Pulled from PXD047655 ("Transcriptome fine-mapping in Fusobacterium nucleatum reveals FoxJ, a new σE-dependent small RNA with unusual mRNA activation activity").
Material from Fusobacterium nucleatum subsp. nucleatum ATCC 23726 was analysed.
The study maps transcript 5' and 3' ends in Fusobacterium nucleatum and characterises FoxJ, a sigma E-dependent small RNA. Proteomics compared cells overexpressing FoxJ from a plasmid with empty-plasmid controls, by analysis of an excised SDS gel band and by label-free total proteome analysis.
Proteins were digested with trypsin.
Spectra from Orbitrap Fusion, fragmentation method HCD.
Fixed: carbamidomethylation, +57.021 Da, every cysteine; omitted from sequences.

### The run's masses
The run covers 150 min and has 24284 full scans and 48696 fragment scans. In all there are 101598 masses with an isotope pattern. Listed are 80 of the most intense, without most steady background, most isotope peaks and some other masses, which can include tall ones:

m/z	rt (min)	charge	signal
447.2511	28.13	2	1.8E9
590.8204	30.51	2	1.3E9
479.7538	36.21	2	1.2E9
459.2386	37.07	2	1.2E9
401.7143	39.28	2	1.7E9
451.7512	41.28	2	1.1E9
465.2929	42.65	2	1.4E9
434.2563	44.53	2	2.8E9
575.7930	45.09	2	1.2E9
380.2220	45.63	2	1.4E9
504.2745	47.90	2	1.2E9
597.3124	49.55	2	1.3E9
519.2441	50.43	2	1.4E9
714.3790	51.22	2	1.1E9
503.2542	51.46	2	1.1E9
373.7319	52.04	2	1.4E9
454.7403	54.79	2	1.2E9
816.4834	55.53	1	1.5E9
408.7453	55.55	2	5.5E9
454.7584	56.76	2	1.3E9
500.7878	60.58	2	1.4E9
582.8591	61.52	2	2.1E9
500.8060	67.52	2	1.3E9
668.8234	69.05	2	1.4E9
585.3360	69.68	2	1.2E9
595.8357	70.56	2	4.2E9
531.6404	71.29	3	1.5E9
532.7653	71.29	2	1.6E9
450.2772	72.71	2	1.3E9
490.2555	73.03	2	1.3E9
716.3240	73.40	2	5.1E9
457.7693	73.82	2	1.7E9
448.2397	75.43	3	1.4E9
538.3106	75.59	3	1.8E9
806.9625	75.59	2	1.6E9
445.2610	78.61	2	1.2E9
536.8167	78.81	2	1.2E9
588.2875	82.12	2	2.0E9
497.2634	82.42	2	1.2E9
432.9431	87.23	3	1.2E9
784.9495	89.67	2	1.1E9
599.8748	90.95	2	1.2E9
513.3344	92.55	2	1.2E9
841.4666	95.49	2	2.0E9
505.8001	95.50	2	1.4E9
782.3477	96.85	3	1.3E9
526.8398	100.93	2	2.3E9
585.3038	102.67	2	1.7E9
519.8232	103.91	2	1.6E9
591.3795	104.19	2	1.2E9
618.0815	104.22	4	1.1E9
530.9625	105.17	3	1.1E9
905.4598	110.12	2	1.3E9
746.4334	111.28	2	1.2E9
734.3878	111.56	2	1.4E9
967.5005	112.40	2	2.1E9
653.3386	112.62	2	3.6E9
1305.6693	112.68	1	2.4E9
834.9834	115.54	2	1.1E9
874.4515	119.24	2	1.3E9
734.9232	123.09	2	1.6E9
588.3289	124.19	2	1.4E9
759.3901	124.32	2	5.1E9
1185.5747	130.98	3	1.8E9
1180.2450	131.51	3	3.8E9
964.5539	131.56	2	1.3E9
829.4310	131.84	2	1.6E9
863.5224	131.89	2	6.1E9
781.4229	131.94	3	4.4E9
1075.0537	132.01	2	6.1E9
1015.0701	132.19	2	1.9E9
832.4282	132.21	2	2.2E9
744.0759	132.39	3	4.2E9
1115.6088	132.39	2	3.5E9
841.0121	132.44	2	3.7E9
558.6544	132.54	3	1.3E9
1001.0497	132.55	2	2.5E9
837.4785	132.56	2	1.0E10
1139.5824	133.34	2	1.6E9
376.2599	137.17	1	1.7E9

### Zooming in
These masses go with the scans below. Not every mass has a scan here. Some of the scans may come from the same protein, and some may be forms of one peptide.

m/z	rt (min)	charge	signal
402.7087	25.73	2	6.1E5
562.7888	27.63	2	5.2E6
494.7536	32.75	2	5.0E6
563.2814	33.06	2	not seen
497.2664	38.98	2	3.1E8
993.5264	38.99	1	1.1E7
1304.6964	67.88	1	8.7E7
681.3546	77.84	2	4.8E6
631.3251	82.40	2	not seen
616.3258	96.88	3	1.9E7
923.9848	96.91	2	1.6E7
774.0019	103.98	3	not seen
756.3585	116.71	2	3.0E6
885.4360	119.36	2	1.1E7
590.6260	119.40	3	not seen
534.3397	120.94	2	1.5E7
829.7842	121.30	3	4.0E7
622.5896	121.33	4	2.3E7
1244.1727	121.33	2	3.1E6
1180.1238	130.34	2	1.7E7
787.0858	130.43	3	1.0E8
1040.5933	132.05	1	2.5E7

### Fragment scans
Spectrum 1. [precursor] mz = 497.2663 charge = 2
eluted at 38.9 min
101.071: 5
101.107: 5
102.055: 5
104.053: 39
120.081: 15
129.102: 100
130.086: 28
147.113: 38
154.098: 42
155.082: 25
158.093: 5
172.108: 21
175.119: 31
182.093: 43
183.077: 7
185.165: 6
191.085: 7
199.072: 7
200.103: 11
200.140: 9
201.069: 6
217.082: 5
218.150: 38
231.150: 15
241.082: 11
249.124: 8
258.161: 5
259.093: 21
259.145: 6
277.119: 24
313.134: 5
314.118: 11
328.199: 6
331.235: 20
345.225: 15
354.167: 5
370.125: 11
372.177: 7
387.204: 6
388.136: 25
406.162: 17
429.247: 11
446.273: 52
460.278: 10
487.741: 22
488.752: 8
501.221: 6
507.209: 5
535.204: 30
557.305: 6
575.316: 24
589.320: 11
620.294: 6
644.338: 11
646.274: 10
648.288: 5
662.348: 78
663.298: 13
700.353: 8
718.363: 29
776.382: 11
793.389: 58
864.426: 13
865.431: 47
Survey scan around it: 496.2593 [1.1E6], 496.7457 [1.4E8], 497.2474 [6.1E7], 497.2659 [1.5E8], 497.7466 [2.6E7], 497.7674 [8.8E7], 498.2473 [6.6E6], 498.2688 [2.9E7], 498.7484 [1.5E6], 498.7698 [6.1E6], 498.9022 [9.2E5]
Match: KFEEEIAK (prob. 0.99)
From: DegT/DnrJ/EryC1/StrS aminotransferase family protein (HMPREF0397_1958, D5RFH3)
Fragment annotation: 129.102 = y1-H2O; 865.431 = y7; 147.113 = y1; 218.150 = y2; 535.204 = internal-FEEE; 718.363 = y6; 130.086 = y1-NH3; 388.136 = internal-EEE; 331.235 = y3; 406.162 = internal-FEE; 120.081 = F immonium; 663.298 = b5; 370.125 = internal-EEE-H2O; 589.320 = y5; 776.382 = b6; 646.274 = b5-NH3; 460.278 = y4; 200.140 = y2-H2O; 700.353 = y6-H2O; 488.752 = p-NH3++; 372.177 = internal-EEI; 387.204 = b3-H2O; 259.145 = b2-NH3; 501.221 = internal-EEEI; 102.055 = E immonium; 101.107 = a1; 258.161 = b2-H2O; 354.167 = internal-EEI-H2O
Likely co-fragmented peptide: QAMSETGIR (2+, m/z 496.74): 175.119 = y1; 200.103 = b2; 345.225 = y3; 446.273 = y4; 575.316 = y5; 662.348 = y6; 793.389 = y7; 864.426 = y8

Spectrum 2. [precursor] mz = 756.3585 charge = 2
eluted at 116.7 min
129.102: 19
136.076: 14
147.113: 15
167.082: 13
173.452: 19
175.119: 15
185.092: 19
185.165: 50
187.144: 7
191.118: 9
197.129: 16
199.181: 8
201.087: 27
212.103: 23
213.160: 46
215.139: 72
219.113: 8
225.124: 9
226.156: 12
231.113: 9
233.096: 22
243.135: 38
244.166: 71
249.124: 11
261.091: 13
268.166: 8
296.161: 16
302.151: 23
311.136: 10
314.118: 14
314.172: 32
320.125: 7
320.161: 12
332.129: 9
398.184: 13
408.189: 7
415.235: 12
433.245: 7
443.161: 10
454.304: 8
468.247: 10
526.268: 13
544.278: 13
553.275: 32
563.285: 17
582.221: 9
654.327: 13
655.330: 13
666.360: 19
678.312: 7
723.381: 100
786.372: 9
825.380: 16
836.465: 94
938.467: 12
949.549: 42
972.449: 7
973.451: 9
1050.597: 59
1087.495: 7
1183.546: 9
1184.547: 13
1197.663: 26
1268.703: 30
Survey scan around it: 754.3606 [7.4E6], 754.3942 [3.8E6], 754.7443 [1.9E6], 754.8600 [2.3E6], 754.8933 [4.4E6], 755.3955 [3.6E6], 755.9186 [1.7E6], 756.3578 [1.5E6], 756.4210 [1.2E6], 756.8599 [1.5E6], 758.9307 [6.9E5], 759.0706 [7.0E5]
Match: EMAELLFDFGDPK (prob. 0.99)
From: Ankyrin repeat protein (HMPREF0397_0783, D5RC48)
Fragment annotation: 244.166 = y2; 233.096 = a2; 129.102 = y1-H2O; 563.285 = y5; 825.380 = y7; 147.113 = y1; 314.118 = b3-H2O; 261.091 = b2; 938.467 = y8; 226.156 = y2-H2O; 443.161 = b4-H2O; 332.129 = b3; 678.312 = y6
Likely co-fragmented peptide: EIAFTIIGLGAYSR (2+, m/z 755.92): 175.119 = y1; 243.135 = b2; 314.172 = b3; 553.275 = y5; 666.360 = y6; 723.381 = y7; 836.465 = y8; 949.549 = y9; 1050.597 = y10; 1197.663 = y11; 1268.703 = y12

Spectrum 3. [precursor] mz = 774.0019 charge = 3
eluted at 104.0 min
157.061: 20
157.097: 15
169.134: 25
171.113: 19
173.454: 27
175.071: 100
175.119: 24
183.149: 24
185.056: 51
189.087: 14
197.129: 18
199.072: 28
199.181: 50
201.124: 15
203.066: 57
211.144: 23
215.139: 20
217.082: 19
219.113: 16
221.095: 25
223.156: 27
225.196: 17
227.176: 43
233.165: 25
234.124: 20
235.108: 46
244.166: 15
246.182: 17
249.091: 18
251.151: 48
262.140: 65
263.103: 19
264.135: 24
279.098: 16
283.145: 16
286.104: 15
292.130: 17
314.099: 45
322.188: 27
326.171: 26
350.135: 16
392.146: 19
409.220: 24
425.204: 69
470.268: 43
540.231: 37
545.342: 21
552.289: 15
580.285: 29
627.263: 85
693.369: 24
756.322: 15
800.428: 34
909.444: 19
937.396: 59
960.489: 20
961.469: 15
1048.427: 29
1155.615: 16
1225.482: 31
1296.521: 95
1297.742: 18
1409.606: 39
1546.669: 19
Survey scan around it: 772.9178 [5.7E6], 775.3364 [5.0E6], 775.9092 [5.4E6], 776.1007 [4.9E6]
Match: DSEGNSALHIACQYFSDYDK (prob. 0.99)
From: Ankyrin repeat protein (HMPREF0397_0783, D5RC48)
Fragment annotation: 175.071 = a2; 1296.521 = y10; 627.263 = y5; 425.204 = y3; 262.140 = y2; 937.396 = y7; 203.066 = b2; 185.056 = b2-H2O; 251.151 = internal-LH; 235.108 = internal-FS; 314.099 = b3-H2O; 1409.606 = y11; 540.231 = y4; 1225.482 = y9; 1048.427 = y8-NH3; 199.072 = internal-SE-H2O; 322.188 = internal-ALH; 223.156 = internal-LH-CO; 264.135 = internal-QY-CO; 409.220 = internal-SALH; 1546.669 = b14; 217.082 = internal-SE; 292.130 = internal-QY; 279.098 = internal-DY; 350.135 = internal-FSD; 756.322 = b8-H2O; 189.087 = internal-SE-CO

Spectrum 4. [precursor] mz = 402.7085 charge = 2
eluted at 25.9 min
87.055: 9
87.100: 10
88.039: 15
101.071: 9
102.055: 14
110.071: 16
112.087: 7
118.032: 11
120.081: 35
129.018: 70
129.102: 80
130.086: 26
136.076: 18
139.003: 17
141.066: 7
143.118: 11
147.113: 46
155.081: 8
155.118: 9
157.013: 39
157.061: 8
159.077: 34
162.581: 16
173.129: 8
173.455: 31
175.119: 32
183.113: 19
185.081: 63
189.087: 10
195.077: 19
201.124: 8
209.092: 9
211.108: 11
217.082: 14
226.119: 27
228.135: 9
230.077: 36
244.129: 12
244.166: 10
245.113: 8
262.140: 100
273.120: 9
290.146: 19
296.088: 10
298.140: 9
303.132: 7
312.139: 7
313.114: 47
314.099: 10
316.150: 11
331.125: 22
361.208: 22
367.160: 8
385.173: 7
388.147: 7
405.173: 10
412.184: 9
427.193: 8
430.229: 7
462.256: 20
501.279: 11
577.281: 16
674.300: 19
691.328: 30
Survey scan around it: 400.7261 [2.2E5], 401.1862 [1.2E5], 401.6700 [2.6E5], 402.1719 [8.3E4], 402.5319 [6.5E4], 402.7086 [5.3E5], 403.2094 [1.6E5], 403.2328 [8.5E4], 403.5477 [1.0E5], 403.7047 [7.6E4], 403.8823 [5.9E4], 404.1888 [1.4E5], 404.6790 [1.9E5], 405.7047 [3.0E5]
Match: INDTVDK (prob. 0.99)
From: Ankyrin repeat protein (HMPREF0397_0783, D5RC48)
Fragment annotation: 262.140 = y2; 129.102 = y1-H2O; 313.114 = internal-NDT-H2O; 147.113 = y1; 691.328 = y6; 130.086 = y1-NH3; 331.125 = internal-NDT; 361.208 = y3; 462.256 = y4; 674.300 = y6-NH3; 577.281 = y5; 88.039 = D immonium; 244.129 = y2-H2O; 211.108 = b2-NH3; 316.150 = internal-DTV; 87.055 = N immonium; 298.140 = internal-DTV-H2O; 228.135 = b2; 245.113 = y2-NH3

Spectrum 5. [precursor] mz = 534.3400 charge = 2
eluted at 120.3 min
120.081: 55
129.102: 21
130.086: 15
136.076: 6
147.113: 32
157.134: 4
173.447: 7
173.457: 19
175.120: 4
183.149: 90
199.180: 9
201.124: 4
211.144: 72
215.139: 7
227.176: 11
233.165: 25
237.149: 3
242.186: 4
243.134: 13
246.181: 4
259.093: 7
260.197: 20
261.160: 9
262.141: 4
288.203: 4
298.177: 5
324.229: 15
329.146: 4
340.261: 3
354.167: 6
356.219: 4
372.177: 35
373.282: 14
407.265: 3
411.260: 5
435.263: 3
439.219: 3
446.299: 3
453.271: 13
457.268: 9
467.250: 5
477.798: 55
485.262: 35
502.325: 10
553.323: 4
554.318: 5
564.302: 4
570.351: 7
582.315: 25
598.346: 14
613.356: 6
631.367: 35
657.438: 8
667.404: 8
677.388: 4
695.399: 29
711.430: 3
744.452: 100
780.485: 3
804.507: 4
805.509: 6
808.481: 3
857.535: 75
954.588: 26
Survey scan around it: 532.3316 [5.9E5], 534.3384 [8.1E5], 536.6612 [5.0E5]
Match: IPLIEELLK (prob. 0.99)
From: Ankyrin repeat protein (HMPREF0397_0783, D5RC48)
Fragment annotation: 744.452 = y6; 183.149 = a2; 857.535 = y7; 211.144 = b2; 477.798 = y8++; 372.177 = internal-IEE; 631.367 = y5; 485.262 = internal-LIEE; 147.113 = y1; 695.399 = b6; 954.588 = y8; 582.315 = internal-PLIEE; 129.102 = y1-H2O; 260.197 = y2; 130.086 = y1-NH3; 324.229 = b3; 373.282 = y3; 453.271 = internal-PLIE; 243.134 = internal-IE; 227.176 = internal-LI; 502.325 = y4; 199.180 = internal-LI-CO; 667.404 = a6; 259.093 = internal-EE; 215.139 = internal-IE-CO; 354.167 = internal-IEE-H2O; 613.356 = y5-H2O; 677.388 = b6-H2O; 242.186 = y2-H2O; 356.219 = internal-LIE; 808.481 = b7; 780.485 = a7

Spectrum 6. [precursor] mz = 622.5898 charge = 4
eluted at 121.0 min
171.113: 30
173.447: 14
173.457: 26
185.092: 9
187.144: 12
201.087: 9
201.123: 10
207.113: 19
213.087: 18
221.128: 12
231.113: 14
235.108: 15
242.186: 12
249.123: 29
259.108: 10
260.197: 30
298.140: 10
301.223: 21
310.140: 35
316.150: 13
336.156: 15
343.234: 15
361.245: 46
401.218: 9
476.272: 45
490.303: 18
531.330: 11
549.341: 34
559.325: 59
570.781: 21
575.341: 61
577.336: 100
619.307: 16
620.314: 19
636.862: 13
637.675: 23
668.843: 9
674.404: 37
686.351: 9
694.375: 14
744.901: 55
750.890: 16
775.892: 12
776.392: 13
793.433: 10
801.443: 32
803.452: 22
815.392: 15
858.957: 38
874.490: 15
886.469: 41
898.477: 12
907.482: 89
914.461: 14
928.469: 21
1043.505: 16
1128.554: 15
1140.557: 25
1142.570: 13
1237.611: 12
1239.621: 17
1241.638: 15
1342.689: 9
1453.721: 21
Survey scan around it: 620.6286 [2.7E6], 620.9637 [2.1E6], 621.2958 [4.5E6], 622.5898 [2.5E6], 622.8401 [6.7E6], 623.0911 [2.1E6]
Match: KITFSPPDITDREIAEVVDTLK (prob. 0.99)
From: DegT/DnrJ/EryC1/StrS aminotransferase family protein (HMPREF0397_1958, D5RFH3)
Fragment annotation: 577.336 = b5; 575.341 = y5; 559.325 = b5-H2O; 744.901 = y13++; 361.245 = y3; 476.272 = y4; 886.469 = b8; 858.957 = y15++; 674.404 = y6; 310.140 = internal-PPD; 549.341 = a5; 801.443 = y14++; 260.197 = y2; 249.123 = internal-TF; 637.675 = y17+++; 803.452 = y7; 207.113 = internal-FS-CO; 490.303 = b4; 213.087 = internal-PD; 750.890 = b13++; 336.156 = internal-TFS; 874.490 = y8; 343.234 = b3; 235.108 = internal-FS; 694.375 = y12++; 231.113 = internal-TF-H2O; 636.862 = y11++; 316.150 = internal-VDT; 242.186 = b2; 221.128 = internal-TF-CO; 298.140 = internal-VDT-H2O; 185.092 = internal-SP; 201.087 = internal-AE

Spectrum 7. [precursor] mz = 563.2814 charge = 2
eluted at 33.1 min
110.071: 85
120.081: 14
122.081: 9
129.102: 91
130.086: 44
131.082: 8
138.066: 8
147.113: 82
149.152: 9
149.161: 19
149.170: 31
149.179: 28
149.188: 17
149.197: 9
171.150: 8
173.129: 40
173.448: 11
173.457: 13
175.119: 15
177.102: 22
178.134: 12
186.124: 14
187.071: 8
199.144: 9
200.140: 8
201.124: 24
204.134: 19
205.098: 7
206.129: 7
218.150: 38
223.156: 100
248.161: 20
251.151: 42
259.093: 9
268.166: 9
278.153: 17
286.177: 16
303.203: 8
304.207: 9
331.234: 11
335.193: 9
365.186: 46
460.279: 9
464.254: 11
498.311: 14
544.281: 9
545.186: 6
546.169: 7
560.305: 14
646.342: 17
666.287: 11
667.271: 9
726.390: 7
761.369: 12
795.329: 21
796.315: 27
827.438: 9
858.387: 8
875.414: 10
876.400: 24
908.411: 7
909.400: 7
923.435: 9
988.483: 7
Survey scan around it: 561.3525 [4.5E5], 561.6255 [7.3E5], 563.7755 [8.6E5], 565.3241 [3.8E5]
Match: HINN[Deamidated]GEEIAK (prob. 0.98)
From: Ankyrin repeat protein (HMPREF0397_0783, D5RC48)
Fragment annotation: 223.156 = a2; 129.102 = y1-H2O; 110.071 = H immonium; 147.113 = y1; 130.086 = y1-NH3; 251.151 = b2; 218.150 = y2; 201.124 = y2-NH3; 795.329 = b7; 646.342 = y6; 761.369 = y7; 331.234 = y3; 666.287 = b6; 875.414 = y8; 460.279 = y4; 259.093 = internal-EE; 187.071 = internal-GE; 200.140 = y2-H2O; 858.387 = y8-NH3; 908.411 = b8

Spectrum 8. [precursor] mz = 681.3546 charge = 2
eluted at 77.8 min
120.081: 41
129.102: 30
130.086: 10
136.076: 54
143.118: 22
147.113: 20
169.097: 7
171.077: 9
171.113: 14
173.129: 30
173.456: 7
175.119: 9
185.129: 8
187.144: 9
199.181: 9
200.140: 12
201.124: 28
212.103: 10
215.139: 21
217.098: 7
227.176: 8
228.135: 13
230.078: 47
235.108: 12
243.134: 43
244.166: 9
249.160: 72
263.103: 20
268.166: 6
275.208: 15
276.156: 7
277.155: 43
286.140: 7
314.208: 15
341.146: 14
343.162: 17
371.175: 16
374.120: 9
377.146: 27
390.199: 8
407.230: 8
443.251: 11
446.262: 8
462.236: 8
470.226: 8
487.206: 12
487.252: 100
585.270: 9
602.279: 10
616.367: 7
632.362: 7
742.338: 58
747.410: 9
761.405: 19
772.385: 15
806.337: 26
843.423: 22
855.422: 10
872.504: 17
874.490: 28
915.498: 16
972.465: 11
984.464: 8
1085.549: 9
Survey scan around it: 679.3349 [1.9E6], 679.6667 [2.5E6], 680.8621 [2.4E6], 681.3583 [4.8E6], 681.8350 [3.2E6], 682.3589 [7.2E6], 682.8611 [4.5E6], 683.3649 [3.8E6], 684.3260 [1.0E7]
Match: YLLEAGLDPNEK (prob. 0.99)
From: Ankyrin repeat protein (HMPREF0397_0783, D5RC48)
Fragment annotation: 487.252 = y4; 249.160 = a2; 136.076 = Y immonium; 277.155 = b2; 129.102 = y1-H2O; 843.423 = y8; 147.113 = y1; 772.385 = y7; 341.146 = internal-PNE; 972.465 = y9; 602.279 = y5; 130.086 = y1-NH3; 1085.549 = y10; 470.226 = y4-NH3; 390.199 = y3; 276.156 = y2; 286.140 = internal-GLD

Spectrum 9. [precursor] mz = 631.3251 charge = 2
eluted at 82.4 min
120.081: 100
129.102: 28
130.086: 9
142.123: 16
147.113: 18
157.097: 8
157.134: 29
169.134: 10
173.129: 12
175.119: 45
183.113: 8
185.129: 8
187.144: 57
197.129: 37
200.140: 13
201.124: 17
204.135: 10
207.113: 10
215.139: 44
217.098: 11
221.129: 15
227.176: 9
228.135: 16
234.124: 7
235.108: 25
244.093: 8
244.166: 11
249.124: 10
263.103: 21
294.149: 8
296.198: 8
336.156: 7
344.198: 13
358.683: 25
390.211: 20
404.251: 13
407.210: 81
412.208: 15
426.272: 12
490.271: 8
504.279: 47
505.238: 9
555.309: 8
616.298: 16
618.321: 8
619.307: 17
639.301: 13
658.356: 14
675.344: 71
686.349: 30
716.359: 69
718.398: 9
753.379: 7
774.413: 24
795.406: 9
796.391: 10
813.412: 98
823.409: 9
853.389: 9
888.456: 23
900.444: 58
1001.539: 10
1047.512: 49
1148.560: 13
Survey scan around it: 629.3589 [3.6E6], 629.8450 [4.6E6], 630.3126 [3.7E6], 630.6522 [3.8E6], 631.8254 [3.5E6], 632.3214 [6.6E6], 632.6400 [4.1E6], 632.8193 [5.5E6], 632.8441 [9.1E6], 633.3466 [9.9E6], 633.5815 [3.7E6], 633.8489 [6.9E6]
Match: ITFSPPDITDR (prob. 0.99)
From: DegT/DnrJ/EryC1/StrS aminotransferase family protein (HMPREF0397_1958, D5RFH3)
Fragment annotation: 120.081 = F immonium; 813.412 = y7; 407.210 = y7++; 716.359 = y6; 900.444 = y8; 187.144 = a2; 1047.512 = y9; 504.279 = y4; 175.119 = y1; 215.139 = b2; 197.129 = b2-H2O; 358.683 = y6++; 235.108 = internal-FS; 619.307 = y5; 221.129 = internal-TF-CO; 639.301 = internal-PPDITD; 344.198 = b3-H2O; 1148.560 = y10; 217.098 = internal-FS-H2O; 796.391 = y7-NH3; 249.124 = internal-TF; 207.113 = internal-FS-CO; 795.406 = y7-H2O; 336.156 = internal-TFS
Likely co-fragmented peptide: FDLNVGIDNTR (2+, m/z 632.32): 263.103 = b2; 390.211 = y3; 505.238 = y4; 618.321 = y5; 675.344 = y6; 774.413 = y7; 888.456 = y8; 1001.539 = y9

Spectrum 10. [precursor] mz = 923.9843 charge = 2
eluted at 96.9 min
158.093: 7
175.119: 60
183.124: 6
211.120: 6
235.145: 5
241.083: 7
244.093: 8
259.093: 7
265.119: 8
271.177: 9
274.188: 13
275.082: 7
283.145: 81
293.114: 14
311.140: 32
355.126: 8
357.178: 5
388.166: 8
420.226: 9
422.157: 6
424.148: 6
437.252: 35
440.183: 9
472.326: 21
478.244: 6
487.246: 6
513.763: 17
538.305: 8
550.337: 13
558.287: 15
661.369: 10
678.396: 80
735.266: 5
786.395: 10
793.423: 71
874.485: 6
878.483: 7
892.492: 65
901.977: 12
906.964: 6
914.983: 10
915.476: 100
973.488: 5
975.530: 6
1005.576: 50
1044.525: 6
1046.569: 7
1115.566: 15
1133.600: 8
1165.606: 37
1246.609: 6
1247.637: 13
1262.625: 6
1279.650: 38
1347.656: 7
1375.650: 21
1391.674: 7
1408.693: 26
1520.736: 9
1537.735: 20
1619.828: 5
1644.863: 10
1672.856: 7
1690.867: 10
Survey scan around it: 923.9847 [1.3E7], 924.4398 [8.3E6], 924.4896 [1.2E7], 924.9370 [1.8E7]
Match: RAVCLNSATAAMELALR (prob. 0.99)
From: DegT/DnrJ/EryC1/StrS aminotransferase family protein (HMPREF0397_1958, D5RFH3)
Fragment annotation: 915.476 = p-NH3++; 175.119 = y1; 472.326 = y4; 1375.650 = b13; 513.763 = b10-H2O++; 1115.566 = b11; 558.287 = b11++; 1247.637 = y12; 1644.863 = a16; 914.983 = p-H2O++; 1690.867 = y16; 271.177 = y2-NH3; 1133.600 = y11; 388.166 = internal-CLN; 1672.856 = b16; 1347.656 = a13; 158.093 = y1-NH3; 1046.569 = y10; 211.120 = b2-NH3; 478.244 = b9-H2O++; 975.530 = y9; 1044.525 = b10; 487.246 = b4; 1246.609 = b12; 874.485 = y8; 973.488 = b9; 1619.828 = y15
Likely co-fragmented peptide: FYEENCLVDQIYVR (2+, m/z 924.44): 274.188 = y2; 311.140 = b2; 437.252 = y3; 440.183 = b3; 550.337 = y4; 678.396 = y5; 793.423 = y6; 892.492 = y7; 1005.576 = y8; 1165.606 = y9; 1279.650 = y10; 1408.693 = y11; 1537.735 = y12

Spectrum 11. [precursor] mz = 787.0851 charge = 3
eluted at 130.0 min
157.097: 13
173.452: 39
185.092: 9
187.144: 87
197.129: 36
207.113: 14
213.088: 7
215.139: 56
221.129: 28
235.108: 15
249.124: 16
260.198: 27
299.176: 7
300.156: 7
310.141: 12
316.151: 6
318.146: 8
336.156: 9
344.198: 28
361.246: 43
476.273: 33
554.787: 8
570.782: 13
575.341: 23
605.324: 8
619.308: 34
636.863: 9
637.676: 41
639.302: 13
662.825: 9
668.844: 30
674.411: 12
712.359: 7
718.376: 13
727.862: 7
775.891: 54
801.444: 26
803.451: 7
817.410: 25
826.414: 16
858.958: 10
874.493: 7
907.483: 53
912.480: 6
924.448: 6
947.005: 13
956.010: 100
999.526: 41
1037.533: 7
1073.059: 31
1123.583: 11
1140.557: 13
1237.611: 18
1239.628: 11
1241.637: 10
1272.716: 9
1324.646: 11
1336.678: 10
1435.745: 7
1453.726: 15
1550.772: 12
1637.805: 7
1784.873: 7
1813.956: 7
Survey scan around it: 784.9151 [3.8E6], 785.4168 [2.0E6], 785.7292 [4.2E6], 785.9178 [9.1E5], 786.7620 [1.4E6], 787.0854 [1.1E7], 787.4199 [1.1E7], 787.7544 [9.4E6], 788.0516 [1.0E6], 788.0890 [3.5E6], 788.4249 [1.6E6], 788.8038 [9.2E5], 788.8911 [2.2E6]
Relative to scan 6, the neutral mass is about 128.10 Da lighter. Recurring here: that scan's y4, y5, y6, y7, y8, y11++, y14++ and y15++. Moved by the same mass: scan 6's b3 to 215.139 (b2 here).
Match: ITFSPPDITDREIAEVVDTLK (prob. 0.99)
From: DegT/DnrJ/EryC1/StrS aminotransferase family protein (HMPREF0397_1958, D5RFH3)
Fragment annotation: 956.010 = y17++; 187.144 = a2; 215.139 = b2; 907.483 = y16++; 361.246 = y3; 999.526 = y18++; 197.129 = b2-H2O; 476.273 = y4; 1073.059 = y19++; 344.198 = b3-H2O; 221.129 = internal-TF-CO; 260.198 = y2; 801.444 = y14++; 575.341 = y5; 249.124 = internal-TF; 235.108 = internal-FS; 207.113 = internal-FS-CO; 947.005 = y17-H2O++; 157.097 = internal-SP-CO; 639.302 = internal-PPDITD; 310.141 = internal-PPD; 674.411 = y6; 1123.583 = y20++; 858.958 = y15++; 336.156 = internal-TFS; 1272.716 = y11; 636.863 = y11++; 185.092 = internal-SP; 318.146 = internal-TFS-H2O; 803.451 = y7; 213.088 = internal-PD; 874.493 = y8; 1813.956 = y16; 300.156 = internal-AEV; 316.151 = internal-VDT

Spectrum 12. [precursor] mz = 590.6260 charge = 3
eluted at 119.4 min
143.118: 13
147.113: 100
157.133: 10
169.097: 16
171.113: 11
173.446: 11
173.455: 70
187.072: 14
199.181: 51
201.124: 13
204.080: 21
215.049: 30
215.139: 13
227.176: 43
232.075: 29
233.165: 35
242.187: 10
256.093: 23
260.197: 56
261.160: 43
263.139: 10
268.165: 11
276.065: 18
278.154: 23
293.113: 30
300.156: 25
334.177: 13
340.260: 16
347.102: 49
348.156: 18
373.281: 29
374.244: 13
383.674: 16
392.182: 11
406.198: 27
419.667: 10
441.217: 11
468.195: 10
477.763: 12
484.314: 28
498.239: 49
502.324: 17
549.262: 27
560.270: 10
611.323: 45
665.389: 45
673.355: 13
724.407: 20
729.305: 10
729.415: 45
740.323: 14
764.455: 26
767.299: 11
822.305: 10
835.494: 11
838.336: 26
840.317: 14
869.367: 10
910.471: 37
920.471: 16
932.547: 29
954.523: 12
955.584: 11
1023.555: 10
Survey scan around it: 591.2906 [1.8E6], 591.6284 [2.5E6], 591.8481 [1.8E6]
Match: TTEENTALGEILGYMK (prob. 0.99)
From: Ankyrin repeat protein (HMPREF0397_0783, D5RC48)
Fragment annotation: 147.113 = y1; 498.239 = y4; 611.323 = y5; 910.471 = y8; 300.156 = internal-LGE; 278.154 = y2; 724.407 = y6; 334.177 = internal-LGY; 441.217 = y3; 729.305 = b7-H2O; 1023.555 = y9

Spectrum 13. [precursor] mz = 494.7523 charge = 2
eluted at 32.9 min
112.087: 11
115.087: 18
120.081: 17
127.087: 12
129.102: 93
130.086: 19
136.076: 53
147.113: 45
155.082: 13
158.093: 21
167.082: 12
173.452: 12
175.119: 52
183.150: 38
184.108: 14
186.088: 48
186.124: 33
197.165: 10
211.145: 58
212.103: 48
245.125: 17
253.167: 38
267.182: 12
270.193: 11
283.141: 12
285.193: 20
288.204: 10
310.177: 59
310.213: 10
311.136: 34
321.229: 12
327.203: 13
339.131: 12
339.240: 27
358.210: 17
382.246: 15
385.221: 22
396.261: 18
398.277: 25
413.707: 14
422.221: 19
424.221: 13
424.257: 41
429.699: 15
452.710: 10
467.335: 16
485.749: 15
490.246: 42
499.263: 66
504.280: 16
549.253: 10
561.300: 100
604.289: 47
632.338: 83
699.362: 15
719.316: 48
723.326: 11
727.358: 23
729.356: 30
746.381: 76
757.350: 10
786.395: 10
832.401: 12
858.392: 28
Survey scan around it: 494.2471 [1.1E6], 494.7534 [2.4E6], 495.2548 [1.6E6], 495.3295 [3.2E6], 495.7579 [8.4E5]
Match: LRDNPMSR (prob. 0.99)
From: Ankyrin repeat protein (HMPREF0397_0783, D5RC48)
Fragment annotation: 499.263 = b4; 175.119 = y1; 719.316 = y6; 604.289 = y5; 490.246 = y4; 253.167 = b2-NH3; 858.392 = y7-NH3; 727.358 = b6; 385.221 = b3; 158.093 = y1-NH3; 245.125 = y2-NH3; 485.749 = p-H2O++; 429.699 = y7-NH3++; 699.362 = a6; 112.087 = R-NH3 immonium; 270.193 = b2

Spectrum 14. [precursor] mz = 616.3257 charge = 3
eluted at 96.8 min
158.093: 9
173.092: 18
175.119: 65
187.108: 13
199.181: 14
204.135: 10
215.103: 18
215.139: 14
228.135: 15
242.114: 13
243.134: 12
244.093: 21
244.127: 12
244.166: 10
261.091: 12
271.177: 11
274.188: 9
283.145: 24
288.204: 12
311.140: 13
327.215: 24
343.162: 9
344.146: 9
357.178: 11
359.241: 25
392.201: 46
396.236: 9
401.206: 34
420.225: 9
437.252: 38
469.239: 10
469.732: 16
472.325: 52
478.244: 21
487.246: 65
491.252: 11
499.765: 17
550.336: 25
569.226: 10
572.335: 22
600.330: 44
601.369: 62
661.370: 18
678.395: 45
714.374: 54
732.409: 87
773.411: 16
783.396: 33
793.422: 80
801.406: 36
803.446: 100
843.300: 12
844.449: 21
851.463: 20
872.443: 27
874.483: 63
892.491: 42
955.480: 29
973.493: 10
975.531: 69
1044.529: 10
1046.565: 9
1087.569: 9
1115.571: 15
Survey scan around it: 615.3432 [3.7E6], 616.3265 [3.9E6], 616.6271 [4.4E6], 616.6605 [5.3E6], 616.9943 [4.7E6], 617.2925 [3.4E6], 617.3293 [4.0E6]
Same neutral mass as scan 10, at another charge and at about the same time. Shared peaks include scan 10's b9, b10, b11, y1, y4, y8, y9 and y10.
Match: RAVCLNSATAAMELALR (prob. 0.99)
From: DegT/DnrJ/EryC1/StrS aminotransferase family protein (HMPREF0397_1958, D5RFH3)
Fragment annotation: 803.446 = y7; 732.409 = y6; 975.531 = y9; 175.119 = y1; 487.246 = b4; 874.483 = y8; 601.369 = y5; 714.374 = b6; 472.325 = y4; 392.201 = b7-H2O++; 600.330 = b5; 801.406 = b7; 401.206 = b7++; 783.396 = b7-H2O; 955.480 = b9-H2O; 872.443 = b8; 359.241 = y3; 327.215 = b3; 572.335 = a5; 478.244 = b9-H2O++; 844.449 = a8; 173.092 = internal-AT; 773.411 = a7; 1115.571 = b11; 228.135 = internal-LN; 215.139 = internal-EL-CO; 288.204 = y2; 243.134 = internal-EL; 261.091 = internal-ME; 244.127 = b4++; 271.177 = y2-NH3; 1044.529 = b10; 973.493 = b9; 469.239 = b4-H2O; 1046.565 = y10; 1087.569 = a11; 158.093 = y1-NH3

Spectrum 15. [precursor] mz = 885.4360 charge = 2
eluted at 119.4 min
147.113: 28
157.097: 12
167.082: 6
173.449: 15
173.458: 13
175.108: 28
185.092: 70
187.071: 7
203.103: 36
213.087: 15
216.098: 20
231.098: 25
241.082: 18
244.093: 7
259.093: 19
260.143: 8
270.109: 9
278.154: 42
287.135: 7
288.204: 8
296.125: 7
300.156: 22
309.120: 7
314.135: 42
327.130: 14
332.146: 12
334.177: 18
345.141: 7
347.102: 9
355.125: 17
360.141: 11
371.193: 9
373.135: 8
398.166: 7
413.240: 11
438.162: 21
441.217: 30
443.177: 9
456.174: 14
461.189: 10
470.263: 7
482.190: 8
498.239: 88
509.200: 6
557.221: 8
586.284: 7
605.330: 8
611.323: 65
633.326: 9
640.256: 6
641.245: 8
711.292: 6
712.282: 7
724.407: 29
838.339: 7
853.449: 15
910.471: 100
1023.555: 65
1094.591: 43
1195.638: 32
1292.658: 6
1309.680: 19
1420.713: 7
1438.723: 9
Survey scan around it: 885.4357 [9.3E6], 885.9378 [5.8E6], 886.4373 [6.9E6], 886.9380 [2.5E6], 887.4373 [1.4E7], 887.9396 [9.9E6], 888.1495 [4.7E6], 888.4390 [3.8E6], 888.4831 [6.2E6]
The same neutral mass as scan 12, in a different charge state and at about the same time. Shared peaks include that scan's y1, y2, y3, y4, y5, y6, y8 and y9.
Match: TTEENTALGEILGYMK (prob. 0.99)
From: Ankyrin repeat protein (HMPREF0397_0783, D5RC48)
Fragment annotation: 910.471 = y8; 498.239 = y4; 185.092 = b2-H2O; 1023.555 = y9; 611.323 = y5; 1094.591 = y10; 314.135 = b3-H2O; 278.154 = y2; 203.103 = b2; 1195.638 = y11; 441.217 = y3; 724.407 = y6; 175.108 = a2; 147.113 = y1; 231.098 = internal-TE; 300.156 = internal-LGE; 216.098 = internal-NT; 259.093 = internal-EE; 1309.680 = y12; 241.082 = internal-EE-H2O; 334.177 = internal-LGY; 355.125 = internal-EEN-H2O; 213.087 = internal-TE-H2O; 853.449 = y7; 327.130 = internal-ENT-H2O; 332.146 = b3; 360.141 = internal-TEE; 413.240 = internal-LGEI; 461.189 = b4; 371.193 = internal-ALGE; 443.177 = b4-H2O; 1438.723 = y13; 373.135 = internal-EEN; 260.143 = y2-H2O; 557.221 = b5-H2O; 244.093 = internal-EN; 287.135 = internal-NTA; 1420.713 = y13-H2O; 345.141 = internal-ENT; 187.071 = internal-GE; 1292.658 = y12-NH3

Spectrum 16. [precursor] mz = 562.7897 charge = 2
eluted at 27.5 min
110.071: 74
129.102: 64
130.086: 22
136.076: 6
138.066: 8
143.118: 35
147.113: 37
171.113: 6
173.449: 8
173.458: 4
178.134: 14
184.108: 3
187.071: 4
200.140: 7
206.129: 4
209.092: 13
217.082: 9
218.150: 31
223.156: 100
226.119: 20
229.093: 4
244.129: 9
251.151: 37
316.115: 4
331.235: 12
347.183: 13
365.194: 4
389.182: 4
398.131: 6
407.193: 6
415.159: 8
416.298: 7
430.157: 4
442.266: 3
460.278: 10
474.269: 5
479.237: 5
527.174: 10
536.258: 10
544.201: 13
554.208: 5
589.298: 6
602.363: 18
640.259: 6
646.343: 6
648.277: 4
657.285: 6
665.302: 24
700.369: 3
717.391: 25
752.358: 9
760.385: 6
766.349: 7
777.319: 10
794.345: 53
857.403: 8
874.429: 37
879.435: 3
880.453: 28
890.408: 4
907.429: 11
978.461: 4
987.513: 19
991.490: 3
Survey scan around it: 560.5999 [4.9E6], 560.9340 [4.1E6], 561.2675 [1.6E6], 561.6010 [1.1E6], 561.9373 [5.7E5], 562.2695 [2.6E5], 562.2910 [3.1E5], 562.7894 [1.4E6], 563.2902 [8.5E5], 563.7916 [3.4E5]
Compared with scan 7, the neutral mass is about 0.98 Da lighter. Recurring here: scan 7's b2, y1, y2, y3, y4 and y6. Shifted by that mass: scan 7's b6 to 665.302, b7 to 794.345, b8 to 907.429, y7 to 760.385, y8 to 874.429.
Match: HINNGEEIAK (prob. 0.99)
From: Ankyrin repeat protein (HMPREF0397_0783, D5RC48)
Fragment annotation: 223.156 = a2; 110.071 = H immonium; 129.102 = y1-H2O; 794.345 = b7; 251.151 = b2; 874.429 = y8; 147.113 = y1; 218.150 = y2; 665.302 = b6; 130.086 = y1-NH3; 987.513 = y9; 347.183 = b3-H2O; 331.235 = y3; 907.429 = b8; 536.258 = b5; 777.319 = b7-NH3; 460.278 = y4; 857.403 = y8-NH3; 415.159 = internal-NNGE; 200.140 = y2-H2O; 766.349 = a7; 646.343 = y6; 760.385 = y7; 479.237 = b4; 648.277 = b6-NH3; 430.157 = internal-NGEE; 978.461 = b9; 365.194 = b3; 890.408 = b8-NH3; 229.093 = internal-NN; 187.071 = internal-GE; 316.115 = internal-GEE; 879.435 = a8; 442.266 = y4-H2O

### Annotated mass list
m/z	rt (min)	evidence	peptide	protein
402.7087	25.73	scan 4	INDTVDK	Ankyrin repeat protein (D5RC48)
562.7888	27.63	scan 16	HINNGEEIAK	Ankyrin repeat protein (D5RC48)
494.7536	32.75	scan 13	LRDNPMSR	Ankyrin repeat protein (D5RC48)
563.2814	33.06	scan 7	HINN[Deamidated]GEEIAK	Ankyrin repeat protein (D5RC48)
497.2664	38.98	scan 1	KFEEEIAK	DegT/DnrJ/EryC1/StrS aminotransferase family protein (D5RFH3)
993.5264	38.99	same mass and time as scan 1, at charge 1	KFEEEIAK	DegT/DnrJ/EryC1/StrS aminotransferase family protein (D5RFH3)
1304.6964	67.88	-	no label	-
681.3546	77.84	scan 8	YLLEAGLDPNEK	Ankyrin repeat protein (D5RC48)
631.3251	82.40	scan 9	ITFSPPDITDR	DegT/DnrJ/EryC1/StrS aminotransferase family protein (D5RFH3)
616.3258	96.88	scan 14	RAVCLNSATAAMELALR	DegT/DnrJ/EryC1/StrS aminotransferase family protein (D5RFH3)
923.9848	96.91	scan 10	RAVCLNSATAAMELALR	DegT/DnrJ/EryC1/StrS aminotransferase family protein (D5RFH3)
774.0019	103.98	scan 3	DSEGNSALHIACQYFSDYDK	Ankyrin repeat protein (D5RC48)
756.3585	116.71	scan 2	EMAELLFDFGDPK	Ankyrin repeat protein (D5RC48)
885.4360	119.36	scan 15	TTEENTALGEILGYMK	Ankyrin repeat protein (D5RC48)
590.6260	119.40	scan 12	TTEENTALGEILGYMK	Ankyrin repeat protein (D5RC48)
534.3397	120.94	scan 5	IPLIEELLK	Ankyrin repeat protein (D5RC48)
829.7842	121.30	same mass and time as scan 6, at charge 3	KITFSPPDITDREIAEVVDTLK	DegT/DnrJ/EryC1/StrS aminotransferase family protein (D5RFH3)
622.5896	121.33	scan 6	KITFSPPDITDREIAEVVDTLK	DegT/DnrJ/EryC1/StrS aminotransferase family protein (D5RFH3)
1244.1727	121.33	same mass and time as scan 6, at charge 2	KITFSPPDITDREIAEVVDTLK	DegT/DnrJ/EryC1/StrS aminotransferase family protein (D5RFH3)
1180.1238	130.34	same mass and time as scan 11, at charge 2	ITFSPPDITDREIAEVVDTLK	DegT/DnrJ/EryC1/StrS aminotransferase family protein (D5RFH3)
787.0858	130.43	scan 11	ITFSPPDITDREIAEVVDTLK	DegT/DnrJ/EryC1/StrS aminotransferase family protein (D5RFH3)
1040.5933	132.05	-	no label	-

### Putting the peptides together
- Scans 1, 6, 9, 10, 11 and 14: 5 peptides of DegT/DnrJ/EryC1/StrS aminotransferase family protein (HMPREF0397_1958, D5RFH3). These scans cover residues 11-32, 44-51 and 57-73 of its 409 residues.
- Scans 2, 3, 4, 5, 7, 8, 12, 13, 15 and 16: 8 peptides of Ankyrin repeat protein (HMPREF0397_0783, D5RC48). These scans cover residues 13-20, 85-94, 143-162, 174-185, 294-309, 318-326, 335-341 and 441-453 of its 484 residues.